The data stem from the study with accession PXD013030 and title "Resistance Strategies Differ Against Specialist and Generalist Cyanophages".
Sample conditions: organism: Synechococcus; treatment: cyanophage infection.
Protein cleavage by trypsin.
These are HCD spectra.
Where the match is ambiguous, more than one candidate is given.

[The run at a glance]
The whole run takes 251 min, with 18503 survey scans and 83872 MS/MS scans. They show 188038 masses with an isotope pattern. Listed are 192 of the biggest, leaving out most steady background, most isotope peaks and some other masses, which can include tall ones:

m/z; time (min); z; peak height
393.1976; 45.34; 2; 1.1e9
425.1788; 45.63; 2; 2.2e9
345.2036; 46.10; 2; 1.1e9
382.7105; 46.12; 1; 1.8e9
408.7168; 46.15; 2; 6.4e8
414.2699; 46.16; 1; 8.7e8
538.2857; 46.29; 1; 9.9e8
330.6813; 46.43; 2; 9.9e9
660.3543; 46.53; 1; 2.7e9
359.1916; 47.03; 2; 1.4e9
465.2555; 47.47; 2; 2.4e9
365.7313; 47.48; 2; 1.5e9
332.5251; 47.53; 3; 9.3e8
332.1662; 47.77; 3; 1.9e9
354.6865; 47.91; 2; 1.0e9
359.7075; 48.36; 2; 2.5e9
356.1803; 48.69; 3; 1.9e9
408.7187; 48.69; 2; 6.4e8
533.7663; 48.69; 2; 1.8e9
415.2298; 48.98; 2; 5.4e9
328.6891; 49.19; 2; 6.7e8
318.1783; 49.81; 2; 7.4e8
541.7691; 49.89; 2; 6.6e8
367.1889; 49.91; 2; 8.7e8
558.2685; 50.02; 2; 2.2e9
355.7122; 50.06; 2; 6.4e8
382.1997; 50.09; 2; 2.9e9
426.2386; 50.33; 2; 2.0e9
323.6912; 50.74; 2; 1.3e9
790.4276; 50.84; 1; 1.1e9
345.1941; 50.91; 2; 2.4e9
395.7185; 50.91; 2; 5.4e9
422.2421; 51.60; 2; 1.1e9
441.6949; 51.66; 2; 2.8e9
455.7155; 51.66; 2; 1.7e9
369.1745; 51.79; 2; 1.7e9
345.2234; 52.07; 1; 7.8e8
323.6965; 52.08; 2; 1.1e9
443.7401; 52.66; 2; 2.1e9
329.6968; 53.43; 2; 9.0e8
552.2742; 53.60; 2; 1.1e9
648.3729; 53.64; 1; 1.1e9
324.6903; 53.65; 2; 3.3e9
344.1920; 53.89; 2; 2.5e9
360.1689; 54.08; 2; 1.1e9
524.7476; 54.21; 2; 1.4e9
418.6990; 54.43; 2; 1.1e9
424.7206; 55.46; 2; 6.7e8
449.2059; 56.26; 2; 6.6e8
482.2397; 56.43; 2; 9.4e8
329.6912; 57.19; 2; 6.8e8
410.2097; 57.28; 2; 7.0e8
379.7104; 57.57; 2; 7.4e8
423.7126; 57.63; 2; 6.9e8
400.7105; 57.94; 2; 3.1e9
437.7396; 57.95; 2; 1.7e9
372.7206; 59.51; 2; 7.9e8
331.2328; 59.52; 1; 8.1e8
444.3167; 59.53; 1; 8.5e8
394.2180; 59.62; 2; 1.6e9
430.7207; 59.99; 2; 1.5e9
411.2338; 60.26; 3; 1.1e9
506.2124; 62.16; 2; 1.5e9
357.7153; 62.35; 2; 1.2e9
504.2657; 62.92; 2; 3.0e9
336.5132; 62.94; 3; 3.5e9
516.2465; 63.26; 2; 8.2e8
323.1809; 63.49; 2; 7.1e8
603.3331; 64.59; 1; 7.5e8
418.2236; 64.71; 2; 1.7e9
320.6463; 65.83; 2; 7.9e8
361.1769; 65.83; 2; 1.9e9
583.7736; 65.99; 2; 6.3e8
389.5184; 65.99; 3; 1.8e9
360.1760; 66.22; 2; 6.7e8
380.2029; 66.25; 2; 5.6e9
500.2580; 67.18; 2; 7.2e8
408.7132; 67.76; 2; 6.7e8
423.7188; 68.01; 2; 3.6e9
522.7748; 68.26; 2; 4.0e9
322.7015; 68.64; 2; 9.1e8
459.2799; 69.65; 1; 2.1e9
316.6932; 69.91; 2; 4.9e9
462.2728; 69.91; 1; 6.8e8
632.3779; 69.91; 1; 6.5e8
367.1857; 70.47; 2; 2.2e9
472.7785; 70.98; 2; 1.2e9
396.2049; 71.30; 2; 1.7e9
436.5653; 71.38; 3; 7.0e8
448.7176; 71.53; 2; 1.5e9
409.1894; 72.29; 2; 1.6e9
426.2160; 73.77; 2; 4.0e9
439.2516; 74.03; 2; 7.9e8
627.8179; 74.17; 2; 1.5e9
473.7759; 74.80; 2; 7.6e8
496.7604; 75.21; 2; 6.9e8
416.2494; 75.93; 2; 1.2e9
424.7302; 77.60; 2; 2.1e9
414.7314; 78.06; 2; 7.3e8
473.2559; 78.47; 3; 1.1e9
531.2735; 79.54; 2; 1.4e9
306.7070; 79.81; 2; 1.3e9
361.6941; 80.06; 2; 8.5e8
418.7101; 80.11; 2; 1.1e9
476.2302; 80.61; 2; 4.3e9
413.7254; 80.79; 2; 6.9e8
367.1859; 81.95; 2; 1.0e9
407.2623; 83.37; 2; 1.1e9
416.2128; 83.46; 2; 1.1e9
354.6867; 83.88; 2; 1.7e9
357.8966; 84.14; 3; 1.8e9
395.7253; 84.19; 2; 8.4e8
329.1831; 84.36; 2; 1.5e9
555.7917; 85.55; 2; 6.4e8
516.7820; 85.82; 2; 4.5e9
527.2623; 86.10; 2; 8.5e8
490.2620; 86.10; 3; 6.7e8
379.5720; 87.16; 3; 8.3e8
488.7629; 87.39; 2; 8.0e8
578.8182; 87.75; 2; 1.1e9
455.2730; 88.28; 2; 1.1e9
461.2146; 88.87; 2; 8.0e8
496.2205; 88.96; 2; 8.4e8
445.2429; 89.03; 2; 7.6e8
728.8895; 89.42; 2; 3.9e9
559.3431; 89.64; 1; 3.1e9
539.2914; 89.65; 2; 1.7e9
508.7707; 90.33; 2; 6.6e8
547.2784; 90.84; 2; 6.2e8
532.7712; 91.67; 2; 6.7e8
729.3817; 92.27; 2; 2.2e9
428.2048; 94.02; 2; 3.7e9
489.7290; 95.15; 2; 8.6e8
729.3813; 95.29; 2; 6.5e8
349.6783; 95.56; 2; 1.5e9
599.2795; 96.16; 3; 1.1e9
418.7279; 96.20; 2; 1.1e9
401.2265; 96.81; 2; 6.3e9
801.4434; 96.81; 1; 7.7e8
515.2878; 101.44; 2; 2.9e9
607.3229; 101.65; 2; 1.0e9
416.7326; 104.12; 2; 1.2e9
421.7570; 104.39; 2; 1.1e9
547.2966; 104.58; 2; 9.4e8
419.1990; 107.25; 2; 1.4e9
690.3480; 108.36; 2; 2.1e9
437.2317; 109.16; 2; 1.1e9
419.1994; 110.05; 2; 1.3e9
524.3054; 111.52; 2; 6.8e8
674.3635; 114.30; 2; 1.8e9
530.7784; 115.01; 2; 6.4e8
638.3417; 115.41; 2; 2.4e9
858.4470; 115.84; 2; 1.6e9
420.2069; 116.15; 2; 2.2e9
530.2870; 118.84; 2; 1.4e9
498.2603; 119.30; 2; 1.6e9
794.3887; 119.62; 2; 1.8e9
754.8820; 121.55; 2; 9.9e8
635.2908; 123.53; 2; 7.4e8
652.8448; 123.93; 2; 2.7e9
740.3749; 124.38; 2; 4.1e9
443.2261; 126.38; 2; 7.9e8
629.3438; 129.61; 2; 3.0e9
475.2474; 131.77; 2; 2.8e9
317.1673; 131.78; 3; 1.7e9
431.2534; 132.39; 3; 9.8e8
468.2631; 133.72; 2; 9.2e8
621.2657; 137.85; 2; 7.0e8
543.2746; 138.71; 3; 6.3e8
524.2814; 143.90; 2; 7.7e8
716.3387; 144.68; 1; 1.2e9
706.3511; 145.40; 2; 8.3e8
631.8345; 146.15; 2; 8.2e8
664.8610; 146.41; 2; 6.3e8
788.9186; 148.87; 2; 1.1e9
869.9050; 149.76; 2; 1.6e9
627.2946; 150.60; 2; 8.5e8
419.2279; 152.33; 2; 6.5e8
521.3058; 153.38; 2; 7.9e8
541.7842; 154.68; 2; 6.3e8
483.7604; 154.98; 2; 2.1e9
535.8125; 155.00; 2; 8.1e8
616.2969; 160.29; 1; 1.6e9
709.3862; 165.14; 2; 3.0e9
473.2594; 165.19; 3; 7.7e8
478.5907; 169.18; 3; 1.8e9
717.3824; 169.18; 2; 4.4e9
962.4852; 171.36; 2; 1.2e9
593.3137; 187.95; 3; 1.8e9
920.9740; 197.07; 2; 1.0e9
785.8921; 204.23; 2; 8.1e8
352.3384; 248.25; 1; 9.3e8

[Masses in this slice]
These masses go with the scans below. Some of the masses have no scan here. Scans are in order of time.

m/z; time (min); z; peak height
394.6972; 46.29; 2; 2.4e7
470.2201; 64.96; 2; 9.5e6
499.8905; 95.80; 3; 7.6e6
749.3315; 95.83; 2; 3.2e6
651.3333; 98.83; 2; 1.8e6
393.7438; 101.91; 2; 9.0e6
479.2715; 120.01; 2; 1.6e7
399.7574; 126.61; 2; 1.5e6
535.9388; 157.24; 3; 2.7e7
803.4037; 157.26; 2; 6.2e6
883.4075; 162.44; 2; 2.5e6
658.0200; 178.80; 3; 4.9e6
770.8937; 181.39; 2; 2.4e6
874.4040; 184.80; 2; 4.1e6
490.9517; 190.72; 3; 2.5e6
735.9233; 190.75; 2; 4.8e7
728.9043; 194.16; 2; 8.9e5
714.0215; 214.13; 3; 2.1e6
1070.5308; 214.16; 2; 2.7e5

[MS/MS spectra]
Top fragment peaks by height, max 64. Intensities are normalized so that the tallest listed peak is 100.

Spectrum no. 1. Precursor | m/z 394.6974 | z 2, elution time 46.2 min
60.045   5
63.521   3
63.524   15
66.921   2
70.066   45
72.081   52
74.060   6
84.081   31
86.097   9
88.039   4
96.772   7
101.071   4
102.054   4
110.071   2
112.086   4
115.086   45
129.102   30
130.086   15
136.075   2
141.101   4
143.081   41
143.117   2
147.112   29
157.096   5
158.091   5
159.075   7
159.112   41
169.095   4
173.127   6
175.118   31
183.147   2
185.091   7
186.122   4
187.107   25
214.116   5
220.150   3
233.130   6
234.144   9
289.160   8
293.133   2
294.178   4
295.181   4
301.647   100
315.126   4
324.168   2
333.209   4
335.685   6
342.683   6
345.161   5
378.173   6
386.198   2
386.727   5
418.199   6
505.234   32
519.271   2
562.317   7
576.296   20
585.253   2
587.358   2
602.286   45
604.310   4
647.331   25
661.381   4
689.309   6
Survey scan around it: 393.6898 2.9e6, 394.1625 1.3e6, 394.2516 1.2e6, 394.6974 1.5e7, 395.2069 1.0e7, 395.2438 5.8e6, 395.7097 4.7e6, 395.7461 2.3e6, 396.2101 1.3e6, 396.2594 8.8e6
Fragment matches: 175.118 (y1 +R), 289.160 (y2 +N), 418.199 (y3 +E), 505.234 (y4 +S), 602.286 (y5 +P), 301.647 (y5++), 345.161 (y6++ +S), 187.107 (b2 +VS), 158.091 (y1-NH3), 293.133 (y5-NH3++), 169.095 (b2-H2O), 159.112 (a2), 157.096 (int. SP-CO), 185.091 (int. SP), 60.045 (imm S), 70.066 (imm P), 72.081 (imm V), 102.054 (imm E), 112.086 (imm R-NH3)
Candidate peptides:
- VSPSENR | very strong

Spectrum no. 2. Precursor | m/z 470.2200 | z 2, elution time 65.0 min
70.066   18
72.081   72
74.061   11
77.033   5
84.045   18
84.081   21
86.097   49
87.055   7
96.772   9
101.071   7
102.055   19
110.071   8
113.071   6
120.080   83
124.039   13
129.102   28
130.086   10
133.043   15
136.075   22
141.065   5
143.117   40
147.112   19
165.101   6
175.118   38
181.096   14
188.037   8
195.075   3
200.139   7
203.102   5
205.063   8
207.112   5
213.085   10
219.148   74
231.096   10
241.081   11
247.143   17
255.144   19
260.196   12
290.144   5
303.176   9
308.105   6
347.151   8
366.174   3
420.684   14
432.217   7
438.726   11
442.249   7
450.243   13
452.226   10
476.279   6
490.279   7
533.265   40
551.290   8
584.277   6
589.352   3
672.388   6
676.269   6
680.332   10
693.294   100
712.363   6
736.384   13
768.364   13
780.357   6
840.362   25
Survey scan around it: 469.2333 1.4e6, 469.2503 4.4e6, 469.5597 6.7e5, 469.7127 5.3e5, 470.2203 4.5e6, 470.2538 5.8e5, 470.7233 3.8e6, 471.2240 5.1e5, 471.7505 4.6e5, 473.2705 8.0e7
Fragment matches: 175.118 (y1 +R), 432.217 (y3 +QE), 533.265 (y4 +T), 693.294 (y5 +C(cam)), 347.151 (y5++), 840.362 (y6 +F), 420.684 (y6++), 247.143 (b2 +VF), 676.269 (y5-NH3), 219.148 (a2), 308.105 (int. FC(cam)), 72.081 (imm V), 74.061 (imm T), 84.045 (imm E-H2O), 101.071 (imm Q), 102.055 (imm E), 120.080 (imm F), 133.043 (imm C(cam))
Candidate peptides:
- VFC(cam)TQER | very strong

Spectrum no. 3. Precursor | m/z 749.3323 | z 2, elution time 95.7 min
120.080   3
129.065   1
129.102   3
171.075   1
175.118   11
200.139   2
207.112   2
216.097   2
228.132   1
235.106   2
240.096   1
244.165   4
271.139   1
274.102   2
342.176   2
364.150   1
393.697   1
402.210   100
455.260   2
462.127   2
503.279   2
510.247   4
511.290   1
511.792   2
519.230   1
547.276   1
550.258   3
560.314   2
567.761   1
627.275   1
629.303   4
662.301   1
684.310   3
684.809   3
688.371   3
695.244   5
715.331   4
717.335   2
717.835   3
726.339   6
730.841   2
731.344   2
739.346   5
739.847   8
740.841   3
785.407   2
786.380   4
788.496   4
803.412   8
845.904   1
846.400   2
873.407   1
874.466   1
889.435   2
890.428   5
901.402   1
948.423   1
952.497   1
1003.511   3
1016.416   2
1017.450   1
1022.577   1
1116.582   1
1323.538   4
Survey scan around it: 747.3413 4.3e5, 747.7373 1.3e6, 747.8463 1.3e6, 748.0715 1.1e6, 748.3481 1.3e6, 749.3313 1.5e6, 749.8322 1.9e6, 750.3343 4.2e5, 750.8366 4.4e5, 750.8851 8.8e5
Fragment matches: 175.118 (y1 +R), 550.258 (y4 +PYD), 803.412 (y6 +PR), 402.210 (y6++), 510.247 (y8++ +TD), 567.761 (y9++ +D), 235.106 (b2 +SF), 364.150 (b3 +E), 695.244 (b6 +DTD), 1323.538 (b11), 785.407 (y6-H2O), 786.380 (y6-NH3), 393.697 (y6-NH3++), 901.402 (y7-NH3), 207.112 (a2), 629.303 (int. PRPYD), 120.080 (imm F)
Candidate peptides:
- SFEDTDPRPYDR | strong

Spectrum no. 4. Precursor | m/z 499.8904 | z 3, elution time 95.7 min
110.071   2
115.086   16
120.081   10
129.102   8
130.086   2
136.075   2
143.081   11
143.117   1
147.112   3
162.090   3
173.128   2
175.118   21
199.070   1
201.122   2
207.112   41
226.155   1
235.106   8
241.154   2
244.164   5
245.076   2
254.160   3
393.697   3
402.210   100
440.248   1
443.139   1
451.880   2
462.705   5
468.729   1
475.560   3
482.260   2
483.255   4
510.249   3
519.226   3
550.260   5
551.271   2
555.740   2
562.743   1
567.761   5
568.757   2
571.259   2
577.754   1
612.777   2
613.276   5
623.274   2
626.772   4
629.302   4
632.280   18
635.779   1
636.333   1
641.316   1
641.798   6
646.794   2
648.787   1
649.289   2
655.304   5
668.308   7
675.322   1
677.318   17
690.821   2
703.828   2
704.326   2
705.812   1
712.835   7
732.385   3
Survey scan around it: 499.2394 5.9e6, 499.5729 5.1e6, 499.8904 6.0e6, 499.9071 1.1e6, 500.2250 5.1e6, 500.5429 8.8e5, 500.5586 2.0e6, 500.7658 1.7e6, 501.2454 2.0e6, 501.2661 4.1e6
The same neutral mass as scan 3, at another charge and at about the same time. The peaks in common include that scan's b2, y1, y4, y6++, y8++ and y9++.
Fragment matches: 175.118 (y1 +R), 550.260 (y4 +PYD), 402.210 (y6++ +PR), 510.249 (y8++ +TD), 567.761 (y9++ +D), 632.280 (y10++ +E), 705.812 (y11++ +F), 235.106 (b2 +SF), 393.697 (y6-NH3++), 623.274 (y10-H2O++), 207.112 (a2), 245.076 (int. ED), 254.160 (int. PR), 629.302 (int. PRPYD), 120.081 (imm F), 136.075 (imm Y)
Candidate peptides:
- SFEDTDPRPYDR | very strong

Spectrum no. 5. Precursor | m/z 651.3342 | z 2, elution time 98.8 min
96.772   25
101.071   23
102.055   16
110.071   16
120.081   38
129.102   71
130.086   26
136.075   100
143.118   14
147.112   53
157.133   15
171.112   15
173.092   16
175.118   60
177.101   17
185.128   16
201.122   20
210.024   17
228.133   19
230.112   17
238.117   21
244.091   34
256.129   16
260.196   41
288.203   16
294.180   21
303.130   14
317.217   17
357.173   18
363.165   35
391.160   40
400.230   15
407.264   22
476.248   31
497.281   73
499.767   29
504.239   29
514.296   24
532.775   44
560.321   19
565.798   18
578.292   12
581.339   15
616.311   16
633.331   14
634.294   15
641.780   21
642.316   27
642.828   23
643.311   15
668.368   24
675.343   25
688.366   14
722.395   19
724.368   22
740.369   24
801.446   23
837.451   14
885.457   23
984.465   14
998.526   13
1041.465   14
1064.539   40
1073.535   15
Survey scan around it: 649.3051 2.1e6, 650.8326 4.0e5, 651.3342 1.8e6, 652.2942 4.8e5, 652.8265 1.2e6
Fragment matches: no assignments
Candidate peptides: no peptide assigned

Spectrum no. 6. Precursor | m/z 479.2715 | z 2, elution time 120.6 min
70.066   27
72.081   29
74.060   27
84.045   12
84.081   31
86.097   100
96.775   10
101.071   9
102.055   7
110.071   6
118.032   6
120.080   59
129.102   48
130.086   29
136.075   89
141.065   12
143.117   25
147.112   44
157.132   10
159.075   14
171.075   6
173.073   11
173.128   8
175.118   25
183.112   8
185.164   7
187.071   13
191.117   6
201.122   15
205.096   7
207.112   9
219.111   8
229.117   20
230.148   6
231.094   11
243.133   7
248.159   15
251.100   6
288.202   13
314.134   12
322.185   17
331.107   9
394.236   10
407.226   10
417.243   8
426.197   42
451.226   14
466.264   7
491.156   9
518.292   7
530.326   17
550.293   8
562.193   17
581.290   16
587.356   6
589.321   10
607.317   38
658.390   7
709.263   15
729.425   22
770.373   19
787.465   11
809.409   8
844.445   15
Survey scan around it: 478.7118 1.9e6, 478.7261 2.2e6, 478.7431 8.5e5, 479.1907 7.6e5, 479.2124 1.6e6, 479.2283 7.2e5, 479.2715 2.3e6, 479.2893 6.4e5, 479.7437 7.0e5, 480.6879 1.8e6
Fragment matches: 175.118 (y1 +R), 288.202 (y2 +I), 417.243 (y3 +E), 530.326 (y4 +L), 658.390 (y5 +Q), 729.425 (y6 +A), 844.445 (y7 +D), 229.117 (b2 +LD), 201.122 (a2), 84.045 (imm E-H2O), 86.097 (imm L/I), 101.071 (imm Q), 102.055 (imm E)
Candidate peptides:
- LDAQLEIR | very strong

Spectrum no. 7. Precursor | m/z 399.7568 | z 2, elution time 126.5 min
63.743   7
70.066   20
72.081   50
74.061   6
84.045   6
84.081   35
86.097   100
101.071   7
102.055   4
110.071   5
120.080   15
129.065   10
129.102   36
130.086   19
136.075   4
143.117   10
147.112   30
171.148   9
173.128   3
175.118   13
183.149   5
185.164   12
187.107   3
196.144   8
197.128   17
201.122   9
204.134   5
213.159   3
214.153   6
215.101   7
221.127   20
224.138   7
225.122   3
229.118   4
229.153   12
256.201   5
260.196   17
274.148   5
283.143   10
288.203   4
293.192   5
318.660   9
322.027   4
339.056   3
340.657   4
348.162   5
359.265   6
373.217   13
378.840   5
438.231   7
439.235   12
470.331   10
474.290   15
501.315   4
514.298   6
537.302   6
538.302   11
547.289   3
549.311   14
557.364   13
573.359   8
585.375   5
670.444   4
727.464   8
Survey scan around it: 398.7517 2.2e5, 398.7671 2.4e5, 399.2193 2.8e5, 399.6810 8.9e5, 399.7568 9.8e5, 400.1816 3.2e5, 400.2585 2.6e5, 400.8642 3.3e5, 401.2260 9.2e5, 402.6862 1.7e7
Fragment matches: 147.112 (y1 +K), 260.196 (y2 +L), 470.331 (y4 +PL), 557.364 (y5 +S), 670.444 (y6 +L), 727.464 (y7 +G), 129.065 (b2 +AG), 129.102 (y1-H2O), 130.086 (y1-NH3), 224.138 (b3-H2O), 101.071 (a2), 214.153 (a3), 70.066 (imm P), 84.081 (imm K-NH3), 86.097 (imm L/I)
Candidate peptides:
- AGLSPLLK | very strong

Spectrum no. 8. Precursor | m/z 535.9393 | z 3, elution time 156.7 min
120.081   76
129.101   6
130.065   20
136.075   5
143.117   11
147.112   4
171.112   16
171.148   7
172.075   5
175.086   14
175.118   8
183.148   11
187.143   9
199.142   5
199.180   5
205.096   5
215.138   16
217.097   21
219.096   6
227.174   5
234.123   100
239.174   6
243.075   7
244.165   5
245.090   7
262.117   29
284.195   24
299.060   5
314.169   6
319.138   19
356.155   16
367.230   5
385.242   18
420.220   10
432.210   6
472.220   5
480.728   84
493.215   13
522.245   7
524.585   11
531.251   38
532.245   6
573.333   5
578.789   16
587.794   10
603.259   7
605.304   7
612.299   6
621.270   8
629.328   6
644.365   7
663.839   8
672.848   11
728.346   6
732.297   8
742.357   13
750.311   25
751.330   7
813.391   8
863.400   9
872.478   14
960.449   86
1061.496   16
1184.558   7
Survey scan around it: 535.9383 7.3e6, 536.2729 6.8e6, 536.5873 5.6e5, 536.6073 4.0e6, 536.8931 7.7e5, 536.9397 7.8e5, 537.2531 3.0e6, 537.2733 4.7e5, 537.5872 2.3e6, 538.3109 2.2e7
Fragment matches: 219.096 (y2 +AE), 356.155 (y3 +H), 493.215 (y4 +H), 621.270 (y5 +Q), 750.311 (y6 +E), 863.400 (y7 +I), 960.449 (y8 +P), 480.728 (y8++), 1061.496 (y9 +T), 531.251 (y9++), 587.794 (y10++ +L), 672.848 (y12++ +GL), 262.117 (b2 +NF), 319.138 (b3 +G), 603.259 (y5-H2O), 732.297 (y6-H2O), 472.220 (y8-NH3++), 522.245 (y9-H2O++), 578.789 (y10-H2O++), 663.839 (y12-H2O++), 245.090 (b2-NH3), 629.328 (b6-NH3), 234.123 (a2), 143.117 (int. GL-CO), 171.112 (int. GL), 187.143 (int. LT-CO), 199.180 (int. LL-CO), 205.096 (int. FG), 215.138 (int. LT), 227.174 (int. LL), 284.195 (int. GLL), 385.242 (int. GLLT), 605.304 (int. PIEQH), 742.357 (int. PIEQHH), 120.081 (imm F)
Candidate peptides:
- NFGLLTPIEQHHAE | very strong

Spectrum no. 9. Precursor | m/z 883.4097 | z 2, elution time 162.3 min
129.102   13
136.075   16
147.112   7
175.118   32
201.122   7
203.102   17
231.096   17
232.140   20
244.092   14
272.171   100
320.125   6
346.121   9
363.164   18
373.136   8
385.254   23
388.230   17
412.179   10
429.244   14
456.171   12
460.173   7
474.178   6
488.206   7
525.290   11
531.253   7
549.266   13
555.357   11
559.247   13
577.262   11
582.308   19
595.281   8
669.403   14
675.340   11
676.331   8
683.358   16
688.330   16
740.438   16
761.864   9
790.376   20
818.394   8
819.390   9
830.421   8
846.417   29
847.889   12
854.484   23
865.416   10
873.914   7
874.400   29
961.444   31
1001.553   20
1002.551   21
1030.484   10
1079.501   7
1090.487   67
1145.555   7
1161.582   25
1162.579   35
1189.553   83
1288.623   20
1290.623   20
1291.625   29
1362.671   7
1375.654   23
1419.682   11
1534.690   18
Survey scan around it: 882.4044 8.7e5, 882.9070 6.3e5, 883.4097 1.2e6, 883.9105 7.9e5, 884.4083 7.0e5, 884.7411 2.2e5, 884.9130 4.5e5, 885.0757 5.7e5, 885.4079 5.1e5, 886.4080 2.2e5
Fragment matches: 175.118 (y1 +R), 232.140 (y2 +G), 388.230 (y4 +GV), 525.290 (y5 +H), 582.308 (y6 +G), 683.358 (y7 +T), 846.417 (y8 +Y), 961.444 (y9 +D), 1090.487 (y10 +E), 1189.553 (y11 +V), 595.281 (y11++), 1288.623 (y12 +V), 1375.654 (y13 +S), 688.330 (y13++), 761.864 (y14++ +F), 790.376 (y15++ +G), 847.889 (y16++ +N(deam)), 244.092 (b3 +AN(deam)G), 577.262 (b6 +FSV), 676.331 (b7 +V), 559.247 (b6-H2O), 549.266 (a6), 874.400 (p-H2O++), 320.125 (int. N(deam)GF), 136.075 (imm Y)
Candidate peptides:
- AN(deam)GFSVVEDYTGHGVGR | very strong

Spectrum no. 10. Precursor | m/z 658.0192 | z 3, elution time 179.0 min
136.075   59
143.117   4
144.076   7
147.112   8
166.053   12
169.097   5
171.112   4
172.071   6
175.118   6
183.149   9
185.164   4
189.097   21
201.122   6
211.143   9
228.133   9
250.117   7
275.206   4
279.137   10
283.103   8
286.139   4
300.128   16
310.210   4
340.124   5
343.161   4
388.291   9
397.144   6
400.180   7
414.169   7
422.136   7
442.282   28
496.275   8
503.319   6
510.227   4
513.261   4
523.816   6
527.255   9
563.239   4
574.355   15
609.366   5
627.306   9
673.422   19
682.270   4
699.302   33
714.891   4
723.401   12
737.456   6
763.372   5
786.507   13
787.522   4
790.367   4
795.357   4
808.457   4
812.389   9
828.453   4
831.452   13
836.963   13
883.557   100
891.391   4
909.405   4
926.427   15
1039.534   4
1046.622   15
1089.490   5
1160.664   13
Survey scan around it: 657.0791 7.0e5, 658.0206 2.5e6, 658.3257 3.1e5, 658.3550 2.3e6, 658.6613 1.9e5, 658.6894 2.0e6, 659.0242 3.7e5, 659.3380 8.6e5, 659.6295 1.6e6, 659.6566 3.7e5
Fragment matches: 147.112 (y1 +K), 275.206 (y2 +K), 388.291 (y3 +L), 503.319 (y4 +D), 574.355 (y5 +A), 673.422 (y6 +V), 786.507 (y7 +L), 883.557 (y8 +P), 442.282 (y8++), 1046.622 (y9 +Y), 523.816 (y9++), 1160.664 (y10 +N), 723.401 (y13++ +GDI), 808.457 (y15++ +GL), 836.963 (y16++ +G), 172.071 (b1 +(cam)-N), 300.128 (b2 +Q), 414.169 (b4 +GG), 527.255 (b5 +L), 699.302 (b7 +GD), 812.389 (b8 +I), 926.427 (b9 +N), 1089.490 (b10 +Y), 714.891 (y13-NH3++), 828.453 (y16-NH3++), 283.103 (b2-NH3), 340.124 (b3-NH3), 397.144 (b4-NH3), 510.227 (b5-NH3), 682.270 (b7-NH3), 795.357 (b8-NH3), 909.405 (b9-NH3), 144.076 (a1), 143.117 (int. GL-CO), 171.112 (int. GL), 183.149 (int. PL-CO), 211.143 (int. PL), 228.133 (int. IN), 286.139 (int. LGD), 310.210 (int. PLV), 343.161 (int. DIN), 400.180 (int. GDIN), 496.275 (int. PLVAD), 136.075 (imm Y)
Candidate peptides:
- (cam)-NQGGLGDINYPLVADLKK | moderate

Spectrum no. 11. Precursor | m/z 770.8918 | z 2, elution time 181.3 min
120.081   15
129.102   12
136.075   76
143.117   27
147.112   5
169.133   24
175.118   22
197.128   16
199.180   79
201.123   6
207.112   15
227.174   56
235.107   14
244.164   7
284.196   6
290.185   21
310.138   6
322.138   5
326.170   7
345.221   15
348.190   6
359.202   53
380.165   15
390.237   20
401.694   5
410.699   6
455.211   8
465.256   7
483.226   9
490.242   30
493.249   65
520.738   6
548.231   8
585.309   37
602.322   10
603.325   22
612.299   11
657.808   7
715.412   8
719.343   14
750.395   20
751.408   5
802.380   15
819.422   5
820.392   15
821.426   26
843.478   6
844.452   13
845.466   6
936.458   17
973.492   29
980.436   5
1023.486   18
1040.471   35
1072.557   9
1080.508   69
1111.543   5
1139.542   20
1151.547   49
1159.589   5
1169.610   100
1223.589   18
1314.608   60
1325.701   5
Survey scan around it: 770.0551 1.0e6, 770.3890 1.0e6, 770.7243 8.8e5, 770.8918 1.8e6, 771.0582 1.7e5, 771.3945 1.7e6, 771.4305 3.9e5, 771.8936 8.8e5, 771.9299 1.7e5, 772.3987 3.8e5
Fragment matches: 175.118 (y1 +R), 359.202 (y3 +PS), 490.242 (y4 +M), 603.325 (y5 +L), 750.395 (y6 +F), 821.426 (y7 +A), 936.458 (y8 +D), 1023.486 (y9 +S), 1080.508 (y10 +G), 1151.547 (y11 +A), 1314.608 (y12 +Y), 657.808 (y12++), 227.174 (b2 +LI), 390.237 (b3 +Y), 585.309 (y5-H2O), 199.180 (a2), 207.112 (int. YA-CO), 235.107 (int. YA), 348.190 (int. IYA), 120.081 (imm F), 136.075 (imm Y)
Candidate peptides:
- LIYAGSDAFLMPSR | very strong

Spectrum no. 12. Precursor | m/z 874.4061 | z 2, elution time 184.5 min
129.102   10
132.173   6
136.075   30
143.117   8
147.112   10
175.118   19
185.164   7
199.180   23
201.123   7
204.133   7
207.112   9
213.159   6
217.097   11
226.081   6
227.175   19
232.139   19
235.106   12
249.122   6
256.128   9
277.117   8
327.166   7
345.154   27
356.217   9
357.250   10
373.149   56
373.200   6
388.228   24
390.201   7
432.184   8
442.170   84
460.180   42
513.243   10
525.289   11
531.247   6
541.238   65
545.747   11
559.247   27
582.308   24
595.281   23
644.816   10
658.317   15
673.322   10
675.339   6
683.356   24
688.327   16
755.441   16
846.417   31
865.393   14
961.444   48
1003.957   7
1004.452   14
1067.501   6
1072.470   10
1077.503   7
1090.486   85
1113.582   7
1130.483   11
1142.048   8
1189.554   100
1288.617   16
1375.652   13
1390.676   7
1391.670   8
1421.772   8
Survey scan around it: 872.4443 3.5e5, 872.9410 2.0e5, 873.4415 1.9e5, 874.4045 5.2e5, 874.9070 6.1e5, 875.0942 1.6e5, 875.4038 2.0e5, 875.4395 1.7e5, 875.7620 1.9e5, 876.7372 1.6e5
Against scan 9, the neutral mass is about 18.01 Da lighter. Recurring here: that scan's y8, y9, y10, y11, y11++, y12, y13 and y13++. Shifted by that mass: scan 9's b3 to 226.081, b6 to 559.247, b7 to 658.317.
Fragment matches: 175.118 (y1 +R), 232.139 (y2 +G), 388.228 (y4 +GV), 525.289 (y5 +H), 582.308 (y6 +G), 683.356 (y7 +T), 846.417 (y8 +Y), 961.444 (y9 +D), 1090.486 (y10 +E), 545.747 (y10++), 1189.554 (y11 +V), 595.281 (y11++), 1288.617 (y12 +V), 644.816 (y12++), 1375.652 (y13 +S), 688.327 (y13++), 226.081 (b3 +AN(-nh3)G), 373.149 (b4 +F), 460.180 (b5 +S), 559.247 (b6 +V), 658.317 (b7 +V), 1072.470 (y10-H2O), 442.170 (b5-H2O), 541.238 (b6-H2O), 345.154 (a4), 432.184 (a5), 865.393 (p-H2O++), 207.112 (int. FS-CO), 217.097 (int. FS-H2O), 235.106 (int. FS), 136.075 (imm Y)
Candidate peptides:
- AN(-nh3)GFSVVEDYTGHGVGR | moderate

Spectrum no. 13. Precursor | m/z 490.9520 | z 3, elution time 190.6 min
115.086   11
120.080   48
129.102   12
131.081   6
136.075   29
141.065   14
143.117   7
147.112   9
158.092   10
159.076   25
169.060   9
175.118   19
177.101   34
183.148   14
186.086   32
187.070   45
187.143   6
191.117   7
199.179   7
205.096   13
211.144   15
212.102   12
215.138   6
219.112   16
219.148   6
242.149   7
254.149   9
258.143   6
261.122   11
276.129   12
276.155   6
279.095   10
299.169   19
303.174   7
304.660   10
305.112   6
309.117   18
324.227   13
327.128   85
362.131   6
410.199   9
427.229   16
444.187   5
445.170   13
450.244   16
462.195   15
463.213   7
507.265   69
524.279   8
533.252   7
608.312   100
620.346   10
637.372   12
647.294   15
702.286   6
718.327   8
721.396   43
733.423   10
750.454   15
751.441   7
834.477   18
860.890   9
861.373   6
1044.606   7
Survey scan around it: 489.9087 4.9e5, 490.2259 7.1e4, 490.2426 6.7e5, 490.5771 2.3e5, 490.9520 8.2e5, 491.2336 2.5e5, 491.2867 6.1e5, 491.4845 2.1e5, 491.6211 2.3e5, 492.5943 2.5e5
Fragment matches: 175.118 (y1 +R), 303.174 (y2 +Q), 450.244 (y3 +F), 507.265 (y4 +G), 608.312 (y5 +T), 304.660 (y5++), 721.396 (y6 +I), 834.477 (y7 +L), 1044.606 (y9 +PL), 186.086 (b2 +AN), 299.169 (b3 +L), 427.229 (b4 +Q), 524.279 (b5 +P), 750.454 (b7 +LL), 169.060 (b2-NH3), 410.199 (b4-NH3), 733.423 (b7-NH3), 158.092 (a2), 131.081 (int. TG-CO), 141.065 (int. TG-H2O), 159.076 (int. TG), 177.101 (int. GF-CO), 183.148 (int. PL-CO), 187.143 (int. IT-CO), 205.096 (int. GF), 211.144 (int. PL), 215.138 (int. IT), 242.149 (int. LQ), 324.227 (int. PLL), 120.080 (imm F)
Candidate peptides:
- ANLQPLLITGFQR | very strong

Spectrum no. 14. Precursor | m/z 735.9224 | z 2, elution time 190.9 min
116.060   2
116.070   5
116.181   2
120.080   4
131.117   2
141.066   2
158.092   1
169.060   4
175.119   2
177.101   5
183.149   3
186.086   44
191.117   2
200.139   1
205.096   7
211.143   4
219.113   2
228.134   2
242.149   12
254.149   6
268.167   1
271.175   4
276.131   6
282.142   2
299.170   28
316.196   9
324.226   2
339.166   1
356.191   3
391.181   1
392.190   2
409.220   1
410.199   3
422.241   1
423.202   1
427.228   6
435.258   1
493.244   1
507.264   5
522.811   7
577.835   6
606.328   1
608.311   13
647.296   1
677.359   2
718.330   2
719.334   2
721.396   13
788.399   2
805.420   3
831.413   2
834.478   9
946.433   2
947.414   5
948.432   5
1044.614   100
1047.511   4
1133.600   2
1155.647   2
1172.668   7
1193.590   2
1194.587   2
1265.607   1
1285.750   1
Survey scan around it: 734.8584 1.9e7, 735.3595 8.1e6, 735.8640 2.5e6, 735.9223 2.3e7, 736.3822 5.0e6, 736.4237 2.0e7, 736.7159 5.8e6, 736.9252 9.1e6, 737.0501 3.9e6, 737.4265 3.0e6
The same neutral mass as scan 13, in a different charge state and at about the same time. The peaks in common include that scan's b3, b4, y1, y4, y5, y6, y7 and y9.
Fragment matches: 175.119 (y1 +R), 507.264 (y4 +GFQ), 608.311 (y5 +T), 721.396 (y6 +I), 834.478 (y7 +L), 1044.614 (y9 +PL), 522.811 (y9++), 1172.668 (y10 +Q), 1285.750 (y11 +L), 186.086 (b2 +AN), 299.170 (b3 +L), 427.228 (b4 +Q), 1155.647 (y10-NH3), 577.835 (y10-H2O++), 169.060 (b2-NH3), 282.142 (b3-NH3), 409.220 (b4-H2O), 410.199 (b4-NH3), 158.092 (a2), 271.175 (a3), 183.149 (int. PL-CO), 200.139 (int. NL-CO), 211.143 (int. PL), 228.134 (int. NL), 242.149 (int. LQ), 324.226 (int. PLL), 356.191 (int. NLQ), 120.080 (imm F)
Candidate peptides:
- ANLQPLLITGFQR | very strong
Apparently also in the isolation window: GFAFVDLANAADEK (2+, m/z 734.36): 205.096 (b2), 276.131 (b3), 391.181 (y3), 423.202 (b4), 647.296 (y6), 718.330 (y7), 831.413 (y8)

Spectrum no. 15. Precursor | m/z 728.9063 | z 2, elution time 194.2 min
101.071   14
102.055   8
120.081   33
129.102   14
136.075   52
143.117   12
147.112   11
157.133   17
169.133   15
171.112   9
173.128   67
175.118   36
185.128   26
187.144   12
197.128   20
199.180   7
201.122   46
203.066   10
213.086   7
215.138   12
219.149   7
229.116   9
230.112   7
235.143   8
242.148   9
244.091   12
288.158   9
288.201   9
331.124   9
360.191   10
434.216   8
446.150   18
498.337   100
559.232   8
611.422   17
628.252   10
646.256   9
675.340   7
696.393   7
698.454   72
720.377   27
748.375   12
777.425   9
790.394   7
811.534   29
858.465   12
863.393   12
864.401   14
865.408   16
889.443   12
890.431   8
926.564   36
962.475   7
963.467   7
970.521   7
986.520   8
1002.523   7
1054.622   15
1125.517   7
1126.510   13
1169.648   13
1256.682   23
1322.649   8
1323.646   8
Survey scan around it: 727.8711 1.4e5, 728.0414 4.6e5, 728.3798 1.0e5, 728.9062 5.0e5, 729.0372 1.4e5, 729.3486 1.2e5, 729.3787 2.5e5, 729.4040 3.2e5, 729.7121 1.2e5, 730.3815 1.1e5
Fragment matches: 175.118 (y1 +R), 288.201 (y2 +L), 498.337 (y4 +PL), 611.422 (y5 +I), 698.454 (y6 +S), 811.534 (y7 +I), 926.564 (y8 +D), 1054.622 (y9 +Q), 1169.648 (y10 +D), 1256.682 (y11 +S), 201.122 (b2 +SL), 288.158 (b3 +S), 628.252 (b6-H2O), 173.128 (a2), 203.066 (int. SD), 229.116 (int. DI), 244.091 (int. DQ), 331.124 (int. SDQ), 446.150 (int. SDQD), 101.071 (imm Q)
Candidate peptides:
- SLSDQDISIPLLR | very strong

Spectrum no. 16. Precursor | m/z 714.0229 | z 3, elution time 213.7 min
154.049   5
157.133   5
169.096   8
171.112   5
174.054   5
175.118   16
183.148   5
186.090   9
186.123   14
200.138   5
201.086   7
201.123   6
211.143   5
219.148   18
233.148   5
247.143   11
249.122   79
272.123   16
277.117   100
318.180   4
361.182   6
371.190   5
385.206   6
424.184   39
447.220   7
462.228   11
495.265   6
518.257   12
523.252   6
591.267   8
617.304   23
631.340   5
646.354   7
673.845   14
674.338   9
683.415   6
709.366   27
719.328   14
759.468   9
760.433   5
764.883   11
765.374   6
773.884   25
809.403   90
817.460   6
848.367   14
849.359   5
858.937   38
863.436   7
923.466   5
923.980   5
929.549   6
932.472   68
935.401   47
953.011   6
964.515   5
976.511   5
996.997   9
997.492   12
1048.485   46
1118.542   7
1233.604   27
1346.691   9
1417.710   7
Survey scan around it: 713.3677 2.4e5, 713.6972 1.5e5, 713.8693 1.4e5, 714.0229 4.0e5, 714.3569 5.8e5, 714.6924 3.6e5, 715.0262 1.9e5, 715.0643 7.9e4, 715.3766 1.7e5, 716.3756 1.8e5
Fragment matches: 175.118 (y1 +R), 361.182 (y3 +GE), 462.228 (y4 +T), 591.267 (y5 +E), 719.328 (y6 +Q), 848.367 (y7 +E), 935.401 (y8 +S), 1048.485 (y9 +L), 1233.604 (y10 +K(cam)), 617.304 (y10++), 1346.691 (y11 +I), 673.845 (y11++), 1417.710 (y12 +A), 709.366 (y12++), 773.884 (y13++ +E), 809.403 (y14++ +A), 858.937 (y15++ +V), 932.472 (y16++ +F), 996.997 (y17++ +E), 277.117 (b2 +FE), 424.184 (b3 +F), 523.252 (b4 +V), 764.883 (y13-H2O++), 765.374 (y13-NH3++), 923.466 (y16-H2O++), 249.122 (a2), 171.112 (int. VA), 201.086 (int. AE), 201.123 (int. LS), 219.148 (int. FV-CO), 247.143 (int. FV), 272.123 (int. AEA), 318.180 (int. FVA), 371.190 (int. VAEA), 385.206 (int. AEAI), 447.220 (int. EFVA), 997.492 (y17++ isotope)
Candidate peptides:
- FEFVAEAIK(cam)LSEQETGER | strong

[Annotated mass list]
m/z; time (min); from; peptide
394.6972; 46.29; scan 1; VSPSENR
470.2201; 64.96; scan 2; VFC(cam)TQER
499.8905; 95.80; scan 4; SFEDTDPRPYDR
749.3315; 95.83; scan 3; SFEDTDPRPYDR
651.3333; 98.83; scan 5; unassigned
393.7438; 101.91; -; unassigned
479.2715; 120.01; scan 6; LDAQLEIR
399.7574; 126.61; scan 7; AGLSPLLK
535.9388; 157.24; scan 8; NFGLLTPIEQHHAE
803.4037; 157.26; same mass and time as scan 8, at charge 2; NFGLLTPIEQHHAE
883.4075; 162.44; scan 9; AN(deam)GFSVVEDYTGHGVGR
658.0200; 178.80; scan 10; (cam)-NQGGLGDINYPLVADLKK (uncertain)
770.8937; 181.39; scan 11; LIYAGSDAFLMPSR
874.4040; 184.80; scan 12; AN(-nh3)GFSVVEDYTGHGVGR (uncertain)
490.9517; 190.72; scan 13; ANLQPLLITGFQR
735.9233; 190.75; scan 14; ANLQPLLITGFQR
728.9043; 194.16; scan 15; SLSDQDISIPLLR
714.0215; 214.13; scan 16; FEFVAEAIK(cam)LSEQETGER
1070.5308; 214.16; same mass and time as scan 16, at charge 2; FEFVAEAIK(cam)LSEQETGER